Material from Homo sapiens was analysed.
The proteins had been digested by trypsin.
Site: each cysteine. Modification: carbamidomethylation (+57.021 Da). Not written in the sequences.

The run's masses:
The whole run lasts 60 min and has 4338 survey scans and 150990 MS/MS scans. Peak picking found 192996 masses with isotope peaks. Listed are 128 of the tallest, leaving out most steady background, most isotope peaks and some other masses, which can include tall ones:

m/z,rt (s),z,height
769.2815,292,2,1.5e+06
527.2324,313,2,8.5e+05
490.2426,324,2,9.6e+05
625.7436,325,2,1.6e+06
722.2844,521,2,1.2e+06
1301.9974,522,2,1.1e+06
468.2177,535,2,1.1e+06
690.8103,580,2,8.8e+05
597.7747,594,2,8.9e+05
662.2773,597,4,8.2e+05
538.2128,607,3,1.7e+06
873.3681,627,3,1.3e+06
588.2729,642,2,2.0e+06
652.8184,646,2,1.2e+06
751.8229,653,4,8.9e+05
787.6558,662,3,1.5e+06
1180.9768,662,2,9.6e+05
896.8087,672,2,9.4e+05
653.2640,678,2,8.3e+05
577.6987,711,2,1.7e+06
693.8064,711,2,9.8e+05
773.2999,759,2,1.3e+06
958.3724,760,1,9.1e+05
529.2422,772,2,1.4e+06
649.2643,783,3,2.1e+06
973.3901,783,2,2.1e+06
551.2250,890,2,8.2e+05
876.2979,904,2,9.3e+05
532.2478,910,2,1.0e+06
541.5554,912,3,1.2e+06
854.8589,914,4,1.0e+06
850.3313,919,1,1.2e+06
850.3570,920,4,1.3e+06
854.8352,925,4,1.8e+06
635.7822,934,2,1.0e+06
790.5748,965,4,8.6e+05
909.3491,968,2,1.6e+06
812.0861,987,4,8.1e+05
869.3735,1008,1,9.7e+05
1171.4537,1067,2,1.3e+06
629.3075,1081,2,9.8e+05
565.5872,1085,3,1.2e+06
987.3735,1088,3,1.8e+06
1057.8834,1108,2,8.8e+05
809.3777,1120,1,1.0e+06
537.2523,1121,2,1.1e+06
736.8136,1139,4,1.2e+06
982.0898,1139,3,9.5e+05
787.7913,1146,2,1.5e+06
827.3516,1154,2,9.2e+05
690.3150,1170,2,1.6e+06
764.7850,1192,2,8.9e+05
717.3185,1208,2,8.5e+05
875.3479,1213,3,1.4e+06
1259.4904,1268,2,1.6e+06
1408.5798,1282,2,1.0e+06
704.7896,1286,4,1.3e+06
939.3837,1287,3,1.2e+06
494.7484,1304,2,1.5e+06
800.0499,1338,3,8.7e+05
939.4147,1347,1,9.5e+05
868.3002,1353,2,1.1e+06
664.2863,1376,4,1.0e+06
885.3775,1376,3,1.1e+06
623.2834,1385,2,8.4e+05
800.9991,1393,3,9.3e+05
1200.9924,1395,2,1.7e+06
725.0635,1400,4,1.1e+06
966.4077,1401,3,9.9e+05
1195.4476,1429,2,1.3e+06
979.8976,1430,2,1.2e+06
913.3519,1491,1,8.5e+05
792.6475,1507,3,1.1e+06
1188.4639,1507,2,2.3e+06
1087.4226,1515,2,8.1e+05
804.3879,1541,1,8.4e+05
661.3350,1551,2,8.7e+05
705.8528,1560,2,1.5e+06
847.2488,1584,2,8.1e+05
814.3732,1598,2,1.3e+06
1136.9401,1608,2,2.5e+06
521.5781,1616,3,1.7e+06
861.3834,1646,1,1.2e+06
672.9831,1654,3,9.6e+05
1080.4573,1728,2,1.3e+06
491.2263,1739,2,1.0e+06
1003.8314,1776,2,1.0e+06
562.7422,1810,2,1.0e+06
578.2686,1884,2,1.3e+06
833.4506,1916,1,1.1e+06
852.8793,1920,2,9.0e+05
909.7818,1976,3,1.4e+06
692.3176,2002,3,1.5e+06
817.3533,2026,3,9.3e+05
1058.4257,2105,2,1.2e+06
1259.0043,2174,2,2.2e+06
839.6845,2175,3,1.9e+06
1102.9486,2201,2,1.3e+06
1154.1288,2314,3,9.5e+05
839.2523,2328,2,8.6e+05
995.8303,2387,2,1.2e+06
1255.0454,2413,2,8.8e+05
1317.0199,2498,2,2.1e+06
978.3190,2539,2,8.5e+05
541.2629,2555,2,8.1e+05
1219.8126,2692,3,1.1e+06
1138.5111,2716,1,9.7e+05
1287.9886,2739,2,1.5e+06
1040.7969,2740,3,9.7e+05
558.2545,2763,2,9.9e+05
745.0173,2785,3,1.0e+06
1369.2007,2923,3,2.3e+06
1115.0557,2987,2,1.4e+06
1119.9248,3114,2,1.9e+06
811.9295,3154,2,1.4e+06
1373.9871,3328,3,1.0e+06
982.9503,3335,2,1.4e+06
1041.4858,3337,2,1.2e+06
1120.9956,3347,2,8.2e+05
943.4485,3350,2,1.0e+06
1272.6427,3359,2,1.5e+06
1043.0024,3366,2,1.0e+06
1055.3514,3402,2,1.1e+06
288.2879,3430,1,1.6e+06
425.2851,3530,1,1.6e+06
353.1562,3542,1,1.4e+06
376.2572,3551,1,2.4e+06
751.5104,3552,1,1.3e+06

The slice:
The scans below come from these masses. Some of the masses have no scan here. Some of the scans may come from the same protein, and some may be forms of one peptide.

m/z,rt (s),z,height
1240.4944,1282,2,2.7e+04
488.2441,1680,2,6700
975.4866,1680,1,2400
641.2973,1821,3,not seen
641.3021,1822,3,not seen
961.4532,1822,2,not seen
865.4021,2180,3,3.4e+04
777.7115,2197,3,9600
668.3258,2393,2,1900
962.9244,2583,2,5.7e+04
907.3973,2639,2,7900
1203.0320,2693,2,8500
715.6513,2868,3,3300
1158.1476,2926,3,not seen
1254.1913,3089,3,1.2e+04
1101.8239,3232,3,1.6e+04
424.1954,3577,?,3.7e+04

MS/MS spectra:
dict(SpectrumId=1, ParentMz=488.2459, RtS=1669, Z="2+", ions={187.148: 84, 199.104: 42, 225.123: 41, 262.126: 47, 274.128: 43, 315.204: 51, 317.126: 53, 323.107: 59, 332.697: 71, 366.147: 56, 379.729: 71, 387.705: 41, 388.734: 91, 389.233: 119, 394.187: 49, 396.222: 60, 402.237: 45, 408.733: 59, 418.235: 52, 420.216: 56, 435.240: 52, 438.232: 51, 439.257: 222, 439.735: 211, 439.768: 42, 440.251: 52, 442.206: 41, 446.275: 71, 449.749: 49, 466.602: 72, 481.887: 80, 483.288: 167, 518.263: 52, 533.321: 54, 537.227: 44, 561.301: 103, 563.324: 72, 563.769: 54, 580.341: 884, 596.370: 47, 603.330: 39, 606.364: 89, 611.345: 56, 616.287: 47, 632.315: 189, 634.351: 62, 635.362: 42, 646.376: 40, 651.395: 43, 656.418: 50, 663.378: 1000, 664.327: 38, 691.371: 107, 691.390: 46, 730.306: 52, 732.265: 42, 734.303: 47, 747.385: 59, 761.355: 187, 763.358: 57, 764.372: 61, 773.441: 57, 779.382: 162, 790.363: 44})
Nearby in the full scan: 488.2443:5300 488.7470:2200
Peak identities:
* 315.204 = y3
* 483.288 = y5
* 580.341 = y6
* 761.355 = y7
* 663.378 = y7-H3PO4
* 388.734 = y8-H3PO4²⁺
* 563.324 = b6-H3PO4
* 634.351 = b7-H3PO4
* 439.257 = p-H3PO4²⁺
Peptide call: TIT(+79.97)PPAAPK
Reliability: 98%
Lower-ranked matches: none
Protein: PHD finger protein 21A (PHF21A, Q96BD5)

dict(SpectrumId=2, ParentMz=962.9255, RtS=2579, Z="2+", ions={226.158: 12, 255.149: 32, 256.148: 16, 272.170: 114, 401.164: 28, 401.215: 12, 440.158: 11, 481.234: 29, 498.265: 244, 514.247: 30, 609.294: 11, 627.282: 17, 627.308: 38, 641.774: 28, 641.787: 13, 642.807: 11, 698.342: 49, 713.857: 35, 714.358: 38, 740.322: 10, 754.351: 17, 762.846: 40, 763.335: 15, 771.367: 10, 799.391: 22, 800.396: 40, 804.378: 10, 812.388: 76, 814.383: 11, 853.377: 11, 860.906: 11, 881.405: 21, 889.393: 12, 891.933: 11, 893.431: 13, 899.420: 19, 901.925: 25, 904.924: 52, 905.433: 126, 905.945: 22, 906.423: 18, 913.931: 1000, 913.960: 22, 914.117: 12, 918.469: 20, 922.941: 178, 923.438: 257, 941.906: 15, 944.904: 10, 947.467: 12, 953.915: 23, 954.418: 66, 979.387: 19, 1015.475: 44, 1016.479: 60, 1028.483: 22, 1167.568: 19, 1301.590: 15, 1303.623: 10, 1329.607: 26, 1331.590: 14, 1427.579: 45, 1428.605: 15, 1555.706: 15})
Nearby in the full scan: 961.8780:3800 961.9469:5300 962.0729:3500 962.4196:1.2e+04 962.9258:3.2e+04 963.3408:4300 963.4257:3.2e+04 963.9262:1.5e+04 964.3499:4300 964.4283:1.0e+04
Peak identities:
* 272.170 = y2
* 401.215 = y3
* 498.265 = y4
* 627.308 = y5
* 698.342 = y6
* 812.388 = y7
* 979.387 = y8
* 641.787 = y10²⁺
* 762.846 = y12²⁺
* 401.164 = b4
* 514.247 = b5
* 799.391 = b7
* 1427.579 = b12
* 255.149 = y2-NH3
* 481.234 = y4-NH3
* 609.294 = y5-H2O
* 881.405 = y8-H3PO4
* 1028.483 = y9-H3PO4
* 713.857 = y12-H3PO4²⁺
* 771.367 = y13-H3PO4²⁺
* 1015.475 = b9-H3PO4
* 1329.607 = b12-H3PO4
* 1555.706 = b14-H3PO4
* 913.931 = p-H3PO4²⁺
* 953.915 = p-H2O²⁺
* 954.418 = p-NH3²⁺
* 714.358 = y12-H3PO4²⁺ M+1
Peptide call: (+42.01)-AATDLERFS(+79.97)NAEPEPR
Reliability: 99%
Lower-ranked matches: none
Protein: Septin-8 (SEPTIN8, Q92599)

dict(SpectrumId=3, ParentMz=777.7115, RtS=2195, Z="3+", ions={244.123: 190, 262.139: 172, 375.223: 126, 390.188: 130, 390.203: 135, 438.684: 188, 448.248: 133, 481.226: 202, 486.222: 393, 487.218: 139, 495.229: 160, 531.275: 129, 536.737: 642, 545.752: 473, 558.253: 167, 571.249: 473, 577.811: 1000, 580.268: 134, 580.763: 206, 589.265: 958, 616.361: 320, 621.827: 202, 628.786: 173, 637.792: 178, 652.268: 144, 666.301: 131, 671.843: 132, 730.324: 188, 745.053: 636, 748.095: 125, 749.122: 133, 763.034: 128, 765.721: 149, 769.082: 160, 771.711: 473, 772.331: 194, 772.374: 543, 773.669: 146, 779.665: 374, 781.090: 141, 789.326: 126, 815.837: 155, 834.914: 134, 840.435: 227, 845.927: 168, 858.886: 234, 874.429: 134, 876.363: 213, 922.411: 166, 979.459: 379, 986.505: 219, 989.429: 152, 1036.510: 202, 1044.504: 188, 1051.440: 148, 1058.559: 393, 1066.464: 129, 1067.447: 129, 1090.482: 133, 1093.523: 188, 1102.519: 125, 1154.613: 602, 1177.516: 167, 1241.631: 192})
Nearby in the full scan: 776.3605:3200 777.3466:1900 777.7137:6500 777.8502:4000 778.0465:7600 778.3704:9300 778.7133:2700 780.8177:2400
Peak identities:
* 262.139 = y2
* 375.223 = y3
* 616.361 = y5
* 1154.613 = y11
* 577.811 = y11²⁺
* 1241.631 = y12
* 671.843 = y13²⁺
* 840.435 = y16²⁺
* 1044.504 = y20²⁺
* 652.268 = b6
* 789.326 = b7
* 876.363 = b8
* 438.684 = b8²⁺
* 989.429 = b9
* 495.229 = b9²⁺
* 1090.482 = b10
* 545.752 = b10²⁺
* 1177.516 = b11
* 589.265 = b11²⁺
* 637.792 = b12²⁺
* 666.301 = b13²⁺
* 922.411 = b18²⁺
* 1093.523 = y21-NH3²⁺
* 486.222 = b9-H2O²⁺
* 536.737 = b10-H2O²⁺
* 580.268 = b11-H2O²⁺
* 580.763 = b11-NH3²⁺
* 628.786 = b12-H2O²⁺
* 986.505 = b20-H3PO4²⁺
* 745.053 = p-H3PO4³⁺
* 771.711 = p-H2O³⁺
Peptide call: KDS(+79.97)LGAHSITSPGGNNVQLIDK
Reliability: 99%
Lower-ranked matches: none
Protein: SEC14-like protein 1 (SEC14L1, Q92503)

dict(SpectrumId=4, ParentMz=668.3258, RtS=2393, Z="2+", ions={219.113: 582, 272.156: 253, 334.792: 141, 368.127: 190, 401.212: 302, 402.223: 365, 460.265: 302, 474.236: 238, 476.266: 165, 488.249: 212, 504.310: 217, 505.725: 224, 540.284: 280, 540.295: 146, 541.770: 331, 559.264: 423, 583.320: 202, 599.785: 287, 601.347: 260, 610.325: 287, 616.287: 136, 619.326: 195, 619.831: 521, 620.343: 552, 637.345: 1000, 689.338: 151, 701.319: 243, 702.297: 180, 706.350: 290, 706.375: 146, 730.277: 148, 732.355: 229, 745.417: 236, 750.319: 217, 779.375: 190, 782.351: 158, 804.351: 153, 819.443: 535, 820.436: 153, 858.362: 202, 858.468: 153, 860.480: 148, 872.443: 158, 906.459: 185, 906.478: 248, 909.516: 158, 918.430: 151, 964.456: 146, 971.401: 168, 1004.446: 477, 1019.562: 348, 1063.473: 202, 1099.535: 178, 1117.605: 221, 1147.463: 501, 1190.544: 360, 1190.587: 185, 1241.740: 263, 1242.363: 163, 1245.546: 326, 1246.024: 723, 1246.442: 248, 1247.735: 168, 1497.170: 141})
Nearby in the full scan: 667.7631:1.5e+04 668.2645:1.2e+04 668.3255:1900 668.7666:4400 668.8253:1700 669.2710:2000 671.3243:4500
Peak identities:
* 540.284 = y5
* 637.345 = y6
* 804.351 = y7
* 1004.446 = y9
* 559.264 = y10²⁺
* 219.113 = b2
* 706.375 = y7-H3PO4
* 819.443 = y8-H3PO4
* 906.478 = y9-H3PO4
* 1019.562 = y10-H3PO4
* 1099.535 = y10-H2O
* 401.212 = b4-H2O
* 619.326 = p-H3PO4²⁺
Peptide call: FALSLS(+79.97)PGAHQK
Reliability: 99%
Lower-ranked matches: none
Protein: Myeloid differentiation primary response protein MyD88 (MYD88, Q99836)

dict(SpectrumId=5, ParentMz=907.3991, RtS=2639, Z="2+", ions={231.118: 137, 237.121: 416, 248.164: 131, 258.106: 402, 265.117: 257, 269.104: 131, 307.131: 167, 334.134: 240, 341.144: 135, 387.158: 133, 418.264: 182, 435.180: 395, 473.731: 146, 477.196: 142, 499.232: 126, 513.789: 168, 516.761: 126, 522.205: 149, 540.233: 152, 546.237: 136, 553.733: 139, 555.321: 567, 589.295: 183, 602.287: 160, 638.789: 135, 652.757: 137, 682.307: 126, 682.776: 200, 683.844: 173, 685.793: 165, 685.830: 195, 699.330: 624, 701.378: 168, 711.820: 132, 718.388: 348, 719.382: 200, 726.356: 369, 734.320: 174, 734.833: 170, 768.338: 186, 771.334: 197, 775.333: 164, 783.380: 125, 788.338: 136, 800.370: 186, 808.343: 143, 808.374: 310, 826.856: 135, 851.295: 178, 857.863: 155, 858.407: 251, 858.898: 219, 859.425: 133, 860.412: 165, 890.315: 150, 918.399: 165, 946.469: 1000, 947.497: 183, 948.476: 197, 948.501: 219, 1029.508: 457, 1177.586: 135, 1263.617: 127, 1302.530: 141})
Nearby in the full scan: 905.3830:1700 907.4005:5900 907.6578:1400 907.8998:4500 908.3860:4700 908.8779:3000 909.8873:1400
Peak identities:
* 248.164 = y2
* 418.264 = y4
* 555.321 = y5
* 718.388 = y6
* 946.469 = y8
* 775.333 = y13²⁺
* 265.117 = b2
* 540.233 = b5
* 1029.508 = y9-H3PO4
* 1263.617 = y11-H3PO4
* 726.356 = y13-H3PO4²⁺
* 334.134 = b3-H2O
* 435.180 = b4-H2O
* 734.833 = b13-H3PO4²⁺
* 237.121 = a2
* 858.407 = p-H3PO4²⁺
* 699.330 = internal PMYHAV
Peptide call: TYSTSFT(+79.97)PMYHAVTK
Reliability: 98%
Lower-ranked matches: none
Protein: Glutathione reductase, mitochondrial (GSR, P00390)

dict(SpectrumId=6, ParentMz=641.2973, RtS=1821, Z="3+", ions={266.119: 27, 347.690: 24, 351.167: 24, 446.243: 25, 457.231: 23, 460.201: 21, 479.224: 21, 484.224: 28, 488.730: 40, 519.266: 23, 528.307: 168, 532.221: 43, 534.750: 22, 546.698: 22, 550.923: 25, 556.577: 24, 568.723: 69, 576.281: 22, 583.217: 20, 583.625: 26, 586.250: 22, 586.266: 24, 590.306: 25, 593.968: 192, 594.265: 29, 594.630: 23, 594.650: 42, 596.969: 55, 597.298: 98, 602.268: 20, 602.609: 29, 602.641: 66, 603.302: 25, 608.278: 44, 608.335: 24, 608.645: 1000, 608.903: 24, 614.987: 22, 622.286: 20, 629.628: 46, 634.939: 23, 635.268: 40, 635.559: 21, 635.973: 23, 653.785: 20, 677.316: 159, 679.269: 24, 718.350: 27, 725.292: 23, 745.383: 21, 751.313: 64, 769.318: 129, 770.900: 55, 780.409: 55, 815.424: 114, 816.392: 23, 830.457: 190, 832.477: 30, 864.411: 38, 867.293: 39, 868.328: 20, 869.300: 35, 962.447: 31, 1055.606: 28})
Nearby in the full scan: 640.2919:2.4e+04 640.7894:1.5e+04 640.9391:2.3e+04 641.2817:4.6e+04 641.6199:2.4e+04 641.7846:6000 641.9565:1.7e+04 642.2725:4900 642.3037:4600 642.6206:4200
Peak identities:
* 830.457 = y8
* 1055.606 = y10
* 528.307 = y10²⁺
* 864.411 = y16²⁺
* 484.224 = b5
* 867.293 = b8
* 815.424 = y16-H3PO4²⁺
* 769.318 = b8-H3PO4
* 586.250 = b11-H2O²⁺
* 608.645 = p-H3PO4³⁺
Peptide call: GHAAFTS(+79.97)DPKPTIEVSGK
Reliability: 50%
Lower-ranked matches: GHAAFT(+79.97)SDPKPTIEVSGK (confidence 40%)
The doubt is over which residue is modified.
Protein: Glutathione reductase, mitochondrial (GSR, P00390)

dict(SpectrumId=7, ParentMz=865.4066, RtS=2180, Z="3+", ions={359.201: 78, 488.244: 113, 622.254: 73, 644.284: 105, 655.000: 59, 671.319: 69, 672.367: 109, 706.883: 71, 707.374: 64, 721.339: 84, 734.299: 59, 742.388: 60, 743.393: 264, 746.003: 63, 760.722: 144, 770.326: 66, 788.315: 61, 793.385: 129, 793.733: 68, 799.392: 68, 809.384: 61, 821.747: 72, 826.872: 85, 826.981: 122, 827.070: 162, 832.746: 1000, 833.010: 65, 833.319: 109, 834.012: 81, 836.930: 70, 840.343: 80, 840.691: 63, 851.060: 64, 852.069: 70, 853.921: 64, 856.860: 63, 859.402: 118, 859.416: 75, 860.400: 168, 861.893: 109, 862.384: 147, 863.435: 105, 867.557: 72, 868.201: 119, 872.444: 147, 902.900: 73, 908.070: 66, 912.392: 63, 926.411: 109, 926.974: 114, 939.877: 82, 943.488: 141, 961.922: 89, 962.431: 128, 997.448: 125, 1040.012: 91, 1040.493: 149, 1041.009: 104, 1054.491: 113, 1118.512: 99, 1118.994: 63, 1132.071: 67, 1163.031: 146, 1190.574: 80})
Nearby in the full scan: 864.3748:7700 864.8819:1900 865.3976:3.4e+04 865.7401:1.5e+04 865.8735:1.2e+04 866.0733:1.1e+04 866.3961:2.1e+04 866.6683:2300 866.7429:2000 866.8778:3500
Peak identities:
* 488.244 = y4
* 853.921 = y14²⁺
* 859.402 = p-H2O³⁺
Peptide call: SNKGAVGNCVTTM(+15.99)VHNRYTPSER
Reliability: 35%
Lower-ranked matches: none

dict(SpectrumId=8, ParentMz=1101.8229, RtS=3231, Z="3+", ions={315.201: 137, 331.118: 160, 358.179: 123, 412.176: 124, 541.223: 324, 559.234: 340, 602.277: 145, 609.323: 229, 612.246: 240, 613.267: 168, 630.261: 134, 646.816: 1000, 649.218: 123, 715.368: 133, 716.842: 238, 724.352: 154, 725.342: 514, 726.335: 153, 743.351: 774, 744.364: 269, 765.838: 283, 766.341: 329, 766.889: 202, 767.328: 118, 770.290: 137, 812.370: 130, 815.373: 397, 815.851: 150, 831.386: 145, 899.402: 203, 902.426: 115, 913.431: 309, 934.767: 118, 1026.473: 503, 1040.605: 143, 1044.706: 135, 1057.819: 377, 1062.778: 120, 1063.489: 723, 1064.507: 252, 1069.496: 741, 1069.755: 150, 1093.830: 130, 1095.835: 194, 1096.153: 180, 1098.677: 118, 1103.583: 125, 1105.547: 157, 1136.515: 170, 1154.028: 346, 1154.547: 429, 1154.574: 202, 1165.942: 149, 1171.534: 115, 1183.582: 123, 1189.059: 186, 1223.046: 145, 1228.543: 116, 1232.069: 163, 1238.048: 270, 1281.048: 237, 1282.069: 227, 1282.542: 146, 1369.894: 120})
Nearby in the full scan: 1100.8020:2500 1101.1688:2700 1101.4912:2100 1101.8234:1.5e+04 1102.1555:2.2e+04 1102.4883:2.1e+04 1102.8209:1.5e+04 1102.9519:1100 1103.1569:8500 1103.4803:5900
Peak identities:
* 609.323 = y5
* 724.352 = y6
* 646.816 = y11²⁺
* 765.838 = y13²⁺
* 815.373 = y14²⁺
* 913.431 = y16²⁺
* 1026.473 = y18²⁺
* 1154.028 = y21²⁺
* 1281.048 = y23²⁺
* 559.234 = b6
* 630.261 = b7
* 743.351 = b8
* 716.842 = y13-H3PO4²⁺
* 1228.543 = y22-H2O²⁺
* 1232.069 = y23-H3PO4²⁺
* 541.223 = b6-H2O
* 725.342 = b8-H2O
* 812.370 = b9-H2O
* 899.402 = b10-H3PO4
* 1154.547 = b13-H3PO4
* 1282.069 = b25-NH3²⁺
* 602.277 = a7
* 1095.835 = p-H2O³⁺
* 1096.153 = p-NH3³⁺
* 766.341 = y13²⁺ M+1
Peptide call: EGLSGDALSS(+79.97)PSAPEPVVGT(+79.97)PDDKLDADYIK
Reliability: 75%
Lower-ranked matches: EGLSGDALSSPS(+79.97)APEPVVGT(+79.97)PDDKLDADYIK (confidence 5%); EGLSGDALS(+79.97)SPSAPEPVVGT(+79.97)PDDKLDADYIK (confidence 5%)
The doubt is over which residue is modified.
Protein: SEC14-like protein 1 (SEC14L1, Q92503)

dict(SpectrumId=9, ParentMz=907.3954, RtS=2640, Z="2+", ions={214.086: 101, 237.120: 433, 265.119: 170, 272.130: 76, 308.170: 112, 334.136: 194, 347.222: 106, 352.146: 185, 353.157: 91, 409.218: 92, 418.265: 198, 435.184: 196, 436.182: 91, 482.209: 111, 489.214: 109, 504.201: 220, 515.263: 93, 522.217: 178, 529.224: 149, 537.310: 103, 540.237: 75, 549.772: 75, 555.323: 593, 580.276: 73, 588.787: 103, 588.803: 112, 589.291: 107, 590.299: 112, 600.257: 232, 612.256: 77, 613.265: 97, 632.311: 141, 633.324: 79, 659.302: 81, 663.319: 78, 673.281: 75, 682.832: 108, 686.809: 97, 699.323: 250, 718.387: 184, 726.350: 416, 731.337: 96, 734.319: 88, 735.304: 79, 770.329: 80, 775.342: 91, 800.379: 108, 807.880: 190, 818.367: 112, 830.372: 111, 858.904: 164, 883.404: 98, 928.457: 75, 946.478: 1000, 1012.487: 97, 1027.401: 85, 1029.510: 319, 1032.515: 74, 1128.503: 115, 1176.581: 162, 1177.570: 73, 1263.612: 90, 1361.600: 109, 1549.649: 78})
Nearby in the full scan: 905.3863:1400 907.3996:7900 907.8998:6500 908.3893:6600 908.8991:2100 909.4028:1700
The same precursor as scan 5 and at about the same time. Recurring here: scan 5's b2, b5, y4, y5, y6, y8 and y13²⁺.
Peak identities:
* 347.222 = y3
* 418.265 = y4
* 555.323 = y5
* 718.387 = y6
* 946.478 = y8
* 1361.600 = y11
* 1549.649 = y13
* 775.342 = y13²⁺
* 265.119 = b2
* 352.146 = b3
* 540.237 = b5
* 537.310 = y5-H2O
* 928.457 = y8-H2O
* 1029.510 = y9-H3PO4
* 515.263 = y9-H3PO4²⁺
* 1176.581 = y10-H3PO4
* 588.803 = y10-H3PO4²⁺
* 1263.612 = y11-H3PO4
* 632.311 = y11-H3PO4²⁺
* 682.832 = y12-H3PO4²⁺
* 726.350 = y13-H3PO4²⁺
* 807.880 = y14-H3PO4²⁺
* 334.136 = b3-H2O
* 435.184 = b4-H2O
* 522.217 = b5-H2O
* 770.329 = b7-H3PO4
* 237.120 = a2
* 308.170 = internal HAV
* 409.218 = internal HAVT
* 529.224 = internal PMYH
* 600.257 = internal PMYHA
* 699.323 = internal PMYHAV
Peptide call: TYSTSFT(+79.97)PMYHAVTK
Reliability: 99%
Lower-ranked matches: none
Protein: Glutathione reductase, mitochondrial (GSR, P00390)

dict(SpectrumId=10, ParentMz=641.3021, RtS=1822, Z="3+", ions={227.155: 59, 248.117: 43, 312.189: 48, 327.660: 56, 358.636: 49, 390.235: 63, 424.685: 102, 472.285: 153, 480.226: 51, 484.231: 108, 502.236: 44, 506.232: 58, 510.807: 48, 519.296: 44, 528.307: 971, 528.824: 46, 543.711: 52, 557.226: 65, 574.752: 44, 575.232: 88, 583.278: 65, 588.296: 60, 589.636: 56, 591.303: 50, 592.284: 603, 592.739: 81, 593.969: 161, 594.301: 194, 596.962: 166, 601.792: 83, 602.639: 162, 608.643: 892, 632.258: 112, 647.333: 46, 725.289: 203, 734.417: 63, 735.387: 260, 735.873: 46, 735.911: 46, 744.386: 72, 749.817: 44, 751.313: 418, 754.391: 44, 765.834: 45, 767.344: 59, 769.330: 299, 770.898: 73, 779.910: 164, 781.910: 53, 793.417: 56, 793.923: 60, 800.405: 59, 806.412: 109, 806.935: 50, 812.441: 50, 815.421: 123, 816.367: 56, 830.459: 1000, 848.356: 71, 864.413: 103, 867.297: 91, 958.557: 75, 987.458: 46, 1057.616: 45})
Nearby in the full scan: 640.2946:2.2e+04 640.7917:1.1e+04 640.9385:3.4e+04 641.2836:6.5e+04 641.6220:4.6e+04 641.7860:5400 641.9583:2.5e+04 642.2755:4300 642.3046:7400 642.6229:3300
Peak identities:
* 390.235 = y4
* 830.459 = y8
* 958.557 = y9
* 528.307 = y10²⁺
* 864.413 = y16²⁺
* 484.231 = b5
* 867.297 = b8
* 816.367 = b15²⁺
* 812.441 = y8-H2O
* 519.296 = y10-H2O²⁺
* 744.386 = y14-H3PO4²⁺
* 779.910 = y15-H3PO4²⁺
* 815.421 = y16-H3PO4²⁺
* 248.117 = b3-H2O
* 769.330 = b8-H3PO4
* 608.643 = p-H3PO4³⁺
* 312.189 = internal PTI
Peptide call: GHAAFTS(+79.97)DPKPTIEVSGK
Reliability: 55%
Lower-ranked matches: GHAAFT(+79.97)SDPKPTIEVSGK (confidence 40%)
The doubt is over which residue is modified.
Protein: Glutathione reductase, mitochondrial (GSR, P00390)

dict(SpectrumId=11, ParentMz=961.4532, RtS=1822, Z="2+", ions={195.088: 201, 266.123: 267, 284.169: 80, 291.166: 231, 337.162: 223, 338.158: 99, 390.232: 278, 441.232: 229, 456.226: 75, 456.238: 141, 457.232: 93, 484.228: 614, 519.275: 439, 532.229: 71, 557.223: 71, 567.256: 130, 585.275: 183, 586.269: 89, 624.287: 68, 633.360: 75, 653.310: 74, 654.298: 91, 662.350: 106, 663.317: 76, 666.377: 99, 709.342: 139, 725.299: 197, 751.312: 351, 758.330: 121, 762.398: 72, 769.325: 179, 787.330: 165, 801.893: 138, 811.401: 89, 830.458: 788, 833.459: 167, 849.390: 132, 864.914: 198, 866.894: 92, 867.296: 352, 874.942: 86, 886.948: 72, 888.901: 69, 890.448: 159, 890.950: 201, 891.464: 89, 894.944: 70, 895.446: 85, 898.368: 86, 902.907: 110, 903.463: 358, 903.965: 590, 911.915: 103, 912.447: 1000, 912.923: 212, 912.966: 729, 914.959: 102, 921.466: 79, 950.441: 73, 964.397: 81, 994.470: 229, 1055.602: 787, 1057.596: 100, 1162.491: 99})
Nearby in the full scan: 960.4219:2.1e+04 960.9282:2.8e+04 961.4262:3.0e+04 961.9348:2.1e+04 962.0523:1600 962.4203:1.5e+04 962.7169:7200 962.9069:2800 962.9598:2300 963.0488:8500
Peak identities:
* 291.166 = y3
* 390.232 = y4
* 519.275 = y5
* 830.458 = y8
* 1055.602 = y10
* 195.088 = b2
* 266.123 = b3
* 337.162 = b4
* 484.228 = b5
* 585.275 = b6
* 867.296 = b8
* 654.298 = b7-H3PO4
* 769.325 = b8-H3PO4
* 994.470 = b10-H3PO4
* 758.330 = b14-NH3²⁺
* 441.232 = internal PTIE
* 666.377 = internal PKPTIE
Peptide call: GHAAFTS(+79.97)DPKPTIEVSGK
Reliability: 95%
Lower-ranked matches: none
Protein: Glutathione reductase, mitochondrial (GSR, P00390)

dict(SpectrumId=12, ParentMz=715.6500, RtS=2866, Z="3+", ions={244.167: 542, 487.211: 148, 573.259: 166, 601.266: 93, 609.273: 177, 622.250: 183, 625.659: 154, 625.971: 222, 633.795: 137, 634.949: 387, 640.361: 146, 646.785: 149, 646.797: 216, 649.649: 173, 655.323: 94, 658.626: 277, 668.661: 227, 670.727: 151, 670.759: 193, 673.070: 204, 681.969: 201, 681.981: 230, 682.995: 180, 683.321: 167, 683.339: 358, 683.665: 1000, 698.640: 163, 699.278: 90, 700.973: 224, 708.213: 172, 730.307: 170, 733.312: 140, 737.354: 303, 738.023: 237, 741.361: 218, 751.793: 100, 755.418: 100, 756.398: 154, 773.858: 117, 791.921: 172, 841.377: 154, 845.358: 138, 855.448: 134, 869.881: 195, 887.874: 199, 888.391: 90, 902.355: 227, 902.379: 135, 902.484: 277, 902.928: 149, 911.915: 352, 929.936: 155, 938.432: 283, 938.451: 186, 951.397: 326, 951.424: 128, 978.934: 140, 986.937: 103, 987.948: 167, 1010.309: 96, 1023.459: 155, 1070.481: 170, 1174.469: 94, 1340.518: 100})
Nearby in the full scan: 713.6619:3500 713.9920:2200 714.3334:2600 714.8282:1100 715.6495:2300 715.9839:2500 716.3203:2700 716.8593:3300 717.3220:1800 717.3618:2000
Peak identities:
* 244.167 = y2
* 755.418 = y6
* 902.484 = y7
* 841.377 = y13²⁺
* 869.881 = y14²⁺
* 951.424 = y15²⁺
* 986.937 = y16²⁺
* 601.266 = b6
* 622.250 = b11²⁺
* 951.397 = b16²⁺
* 573.259 = b11-H3PO4²⁺
* 646.797 = b12-H3PO4²⁺
* 682.995 = p-H3PO4³⁺
Peptide call: TAAYGHFGRDS(+79.97)FPWEVPK
Reliability: 90%
Lower-ranked matches: none
Protein: S-adenosylmethionine synthase isoform type-2 (MAT2A, P31153)

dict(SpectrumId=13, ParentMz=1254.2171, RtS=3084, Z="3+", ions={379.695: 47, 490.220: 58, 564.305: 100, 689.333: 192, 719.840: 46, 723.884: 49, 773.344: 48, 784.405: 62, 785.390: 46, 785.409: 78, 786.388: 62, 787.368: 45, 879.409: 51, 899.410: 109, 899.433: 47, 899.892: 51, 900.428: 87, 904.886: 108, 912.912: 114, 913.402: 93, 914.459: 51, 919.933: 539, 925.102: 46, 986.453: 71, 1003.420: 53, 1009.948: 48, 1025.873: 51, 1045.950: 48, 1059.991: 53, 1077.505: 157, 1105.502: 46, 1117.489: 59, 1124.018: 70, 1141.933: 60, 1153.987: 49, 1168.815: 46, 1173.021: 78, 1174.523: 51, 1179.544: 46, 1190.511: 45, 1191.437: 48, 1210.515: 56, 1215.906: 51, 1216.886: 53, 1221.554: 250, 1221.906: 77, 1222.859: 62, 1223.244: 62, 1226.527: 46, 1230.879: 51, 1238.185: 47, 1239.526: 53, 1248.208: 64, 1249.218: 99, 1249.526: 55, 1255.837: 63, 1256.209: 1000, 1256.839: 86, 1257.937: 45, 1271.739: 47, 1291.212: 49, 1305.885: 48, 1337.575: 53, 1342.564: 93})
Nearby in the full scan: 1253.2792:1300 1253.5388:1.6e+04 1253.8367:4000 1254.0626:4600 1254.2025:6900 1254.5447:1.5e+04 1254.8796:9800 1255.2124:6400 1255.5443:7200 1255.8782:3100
Peak identities:
* 564.305 = y4
* 784.405 = y6
* 899.433 = y7
* 986.453 = y8
* 773.344 = y13²⁺
* 919.933 = y16²⁺
* 1342.564 = y22²⁺
* 689.333 = b6
* 786.388 = b7
* 914.459 = b8
* 1077.505 = b9
* 1337.575 = b22²⁺
* 912.912 = b15-H3PO4²⁺
* 1009.948 = b17-H3PO4²⁺
* 1221.554 = p-H3PO4³⁺
* 1248.208 = p-H2O³⁺
Peptide call: RPYTGNPQYT(+79.97)YNNWSPPVQSNETSN(+0.98)GYFLER
Reliability: 90%
Lower-ranked matches: none
Protein: Ubiquitin carboxyl-terminal hydrolase 9X (USP9X, Q93008)

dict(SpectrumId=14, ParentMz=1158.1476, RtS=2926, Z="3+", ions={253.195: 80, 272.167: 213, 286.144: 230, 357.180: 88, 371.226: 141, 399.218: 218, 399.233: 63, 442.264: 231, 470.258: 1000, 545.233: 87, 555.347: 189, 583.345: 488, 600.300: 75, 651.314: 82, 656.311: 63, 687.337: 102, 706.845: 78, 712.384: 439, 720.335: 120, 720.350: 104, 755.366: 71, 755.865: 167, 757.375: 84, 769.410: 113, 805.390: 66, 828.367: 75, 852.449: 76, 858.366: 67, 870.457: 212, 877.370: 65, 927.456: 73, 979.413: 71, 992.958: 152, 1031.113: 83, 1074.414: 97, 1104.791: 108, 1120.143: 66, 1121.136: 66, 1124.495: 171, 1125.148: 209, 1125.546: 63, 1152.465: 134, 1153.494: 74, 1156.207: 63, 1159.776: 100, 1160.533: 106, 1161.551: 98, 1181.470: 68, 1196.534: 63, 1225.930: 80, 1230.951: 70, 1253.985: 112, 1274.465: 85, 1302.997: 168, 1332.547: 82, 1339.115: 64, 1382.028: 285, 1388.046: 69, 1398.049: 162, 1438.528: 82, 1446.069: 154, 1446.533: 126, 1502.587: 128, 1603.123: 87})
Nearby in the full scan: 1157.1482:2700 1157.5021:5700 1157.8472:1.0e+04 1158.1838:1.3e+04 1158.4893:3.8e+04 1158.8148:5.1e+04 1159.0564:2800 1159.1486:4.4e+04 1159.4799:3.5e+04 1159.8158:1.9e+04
Peak identities:
* 272.167 = y2
* 600.300 = y5
* 687.337 = y6
* 651.314 = y11²⁺
* 1446.069 = y26²⁺
* 1502.587 = y27²⁺
* 1074.414 = y19-H3PO4²⁺
* 1181.470 = y21-H3PO4²⁺
* 1332.547 = y25-H3PO4²⁺
* 852.449 = b9-NH3
* 1152.465 = p-NH3³⁺
Peptide call: NGILAIEGTGSDVDDDMS(+79.97)GDEKQDNESNVDPR
Reliability: 70%
Lower-ranked matches: NGILAIEGTGSDVDDDMSGDEKQDNES(+79.97)NVDPR (confidence 10%); NGILAIEGTGS(+79.97)DVDDDMSGDEKQDNESNVDPR (confidence 5%)
The doubt is over which residue is modified.
Protein: Ubiquitin carboxyl-terminal hydrolase 9X (USP9X, Q93008)

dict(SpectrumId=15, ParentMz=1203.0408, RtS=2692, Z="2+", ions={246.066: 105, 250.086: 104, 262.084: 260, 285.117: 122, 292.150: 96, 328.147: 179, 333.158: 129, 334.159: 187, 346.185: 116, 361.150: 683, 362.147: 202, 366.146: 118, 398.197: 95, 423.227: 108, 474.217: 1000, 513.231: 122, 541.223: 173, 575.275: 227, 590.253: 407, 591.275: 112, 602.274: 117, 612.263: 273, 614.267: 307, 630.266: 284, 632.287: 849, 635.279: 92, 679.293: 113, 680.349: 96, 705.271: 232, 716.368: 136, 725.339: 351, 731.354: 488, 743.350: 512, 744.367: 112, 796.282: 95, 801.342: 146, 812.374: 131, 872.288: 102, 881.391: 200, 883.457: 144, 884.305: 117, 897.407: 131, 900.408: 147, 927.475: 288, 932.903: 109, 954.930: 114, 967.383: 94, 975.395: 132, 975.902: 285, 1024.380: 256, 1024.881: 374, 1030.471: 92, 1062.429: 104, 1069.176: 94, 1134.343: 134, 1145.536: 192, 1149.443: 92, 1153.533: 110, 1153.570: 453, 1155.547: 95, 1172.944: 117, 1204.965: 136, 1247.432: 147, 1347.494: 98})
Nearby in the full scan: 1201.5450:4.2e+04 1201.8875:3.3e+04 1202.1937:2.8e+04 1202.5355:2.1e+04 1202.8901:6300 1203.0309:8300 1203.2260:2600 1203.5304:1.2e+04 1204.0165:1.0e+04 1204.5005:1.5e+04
Peak identities:
* 474.217 = y4
* 632.287 = y6
* 731.354 = y7
* 927.475 = y9
* 1153.570 = y11
* 630.266 = b7
* 743.350 = b8
* 541.223 = b6-H2O
* 612.263 = b7-H2O
* 725.339 = b8-H2O
* 812.374 = b9-H2O
* 602.274 = a7
Peptide call: EGLSGDALSS(+79.97)PSAPEPVVGTPDDK
Reliability: 70%
Lower-ranked matches: EGLSGDALS(+79.97)SPSAPEPVVGTPDDK (confidence 15%); EGLSGDALSSPS(+79.97)APEPVVGTPDDK (confidence 5%)
The doubt is over which residue is modified.
Protein: SEC14-like protein 1 (SEC14L1, Q92503)

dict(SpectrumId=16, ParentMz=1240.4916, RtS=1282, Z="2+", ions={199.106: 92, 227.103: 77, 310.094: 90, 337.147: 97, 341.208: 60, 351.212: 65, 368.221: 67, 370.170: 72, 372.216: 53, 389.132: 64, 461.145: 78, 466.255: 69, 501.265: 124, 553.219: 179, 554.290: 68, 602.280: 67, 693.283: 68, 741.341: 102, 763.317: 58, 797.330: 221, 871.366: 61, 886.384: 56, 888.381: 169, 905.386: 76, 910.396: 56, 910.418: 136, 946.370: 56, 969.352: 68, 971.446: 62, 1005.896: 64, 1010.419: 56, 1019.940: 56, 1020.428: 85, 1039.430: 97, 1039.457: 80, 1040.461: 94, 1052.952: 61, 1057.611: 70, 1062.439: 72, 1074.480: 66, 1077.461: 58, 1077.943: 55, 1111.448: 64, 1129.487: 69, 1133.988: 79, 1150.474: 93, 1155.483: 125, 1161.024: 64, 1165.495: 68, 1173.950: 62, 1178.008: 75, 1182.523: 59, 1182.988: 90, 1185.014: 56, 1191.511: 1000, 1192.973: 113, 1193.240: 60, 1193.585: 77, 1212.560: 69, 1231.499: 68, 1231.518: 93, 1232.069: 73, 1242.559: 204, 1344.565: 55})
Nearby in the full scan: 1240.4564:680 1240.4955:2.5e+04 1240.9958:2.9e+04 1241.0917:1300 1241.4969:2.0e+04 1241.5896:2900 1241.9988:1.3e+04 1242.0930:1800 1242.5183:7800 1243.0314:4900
Peak identities: none
Peptide call: not identified

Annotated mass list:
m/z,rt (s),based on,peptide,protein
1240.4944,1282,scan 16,unknown,-
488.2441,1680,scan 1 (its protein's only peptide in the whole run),TIT(+79.97)PPAAPK,PHF21A (rests on one peptide)
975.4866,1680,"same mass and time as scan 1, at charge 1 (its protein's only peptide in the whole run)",TIT(+79.97)PPAAPK,PHF21A (rests on one peptide)
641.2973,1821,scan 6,GHAAFTS(+79.97)DPKPTIEVSGK (site uncertain),GSR
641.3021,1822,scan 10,GHAAFTS(+79.97)DPKPTIEVSGK (site uncertain),GSR
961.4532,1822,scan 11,GHAAFTS(+79.97)DPKPTIEVSGK,GSR
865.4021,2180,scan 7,SNKGAVGNCVTTM(+15.99)VHNRYTPSER (only a guess),-
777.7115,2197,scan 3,KDS(+79.97)LGAHSITSPGGNNVQLIDK,SEC14L1
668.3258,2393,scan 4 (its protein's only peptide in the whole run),FALSLS(+79.97)PGAHQK,MYD88 (rests on one peptide)
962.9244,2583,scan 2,(+42.01)-AATDLERFS(+79.97)NAEPEPR,SEPTIN8
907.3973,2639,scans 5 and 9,TYSTSFT(+79.97)PMYHAVTK,GSR
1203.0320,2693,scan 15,EGLSGDALSS(+79.97)PSAPEPVVGTPDDK (site uncertain),SEC14L1
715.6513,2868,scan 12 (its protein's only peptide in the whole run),TAAYGHFGRDS(+79.97)FPWEVPK,MAT2A (rests on one peptide)
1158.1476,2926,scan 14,NGILAIEGTGSDVDDDMS(+79.97)GDEKQDNESNVDPR (site uncertain),USP9X
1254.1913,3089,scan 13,RPYTGNPQYT(+79.97)YNNWSPPVQSNETSN(+0.98)GYFLER,USP9X
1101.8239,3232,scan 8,EGLSGDALSS(+79.97)PSAPEPVVGT(+79.97)PDDKLDADYIK (site uncertain),SEC14L1
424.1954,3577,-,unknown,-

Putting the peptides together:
- Scans 3, 8 and 15: 3 peptides of SEC14-like protein 1 (SEC14L1, Q92503). These scans cover residues 215-245 and 576-597 of its 715 residues.
- Scans 5, 6, 9, 10 and 11: 2 peptides of Glutathione reductase, mitochondrial (GSR, P00390). These scans cover residues 172-189 and 442-456 of its 522 residues.
- Scans 13 and 14: 2 peptides of Ubiquitin carboxyl-terminal hydrolase 9X (USP9X, Q93008). These scans cover residues 1583-1614 and 2429-2459 of its 2554 residues.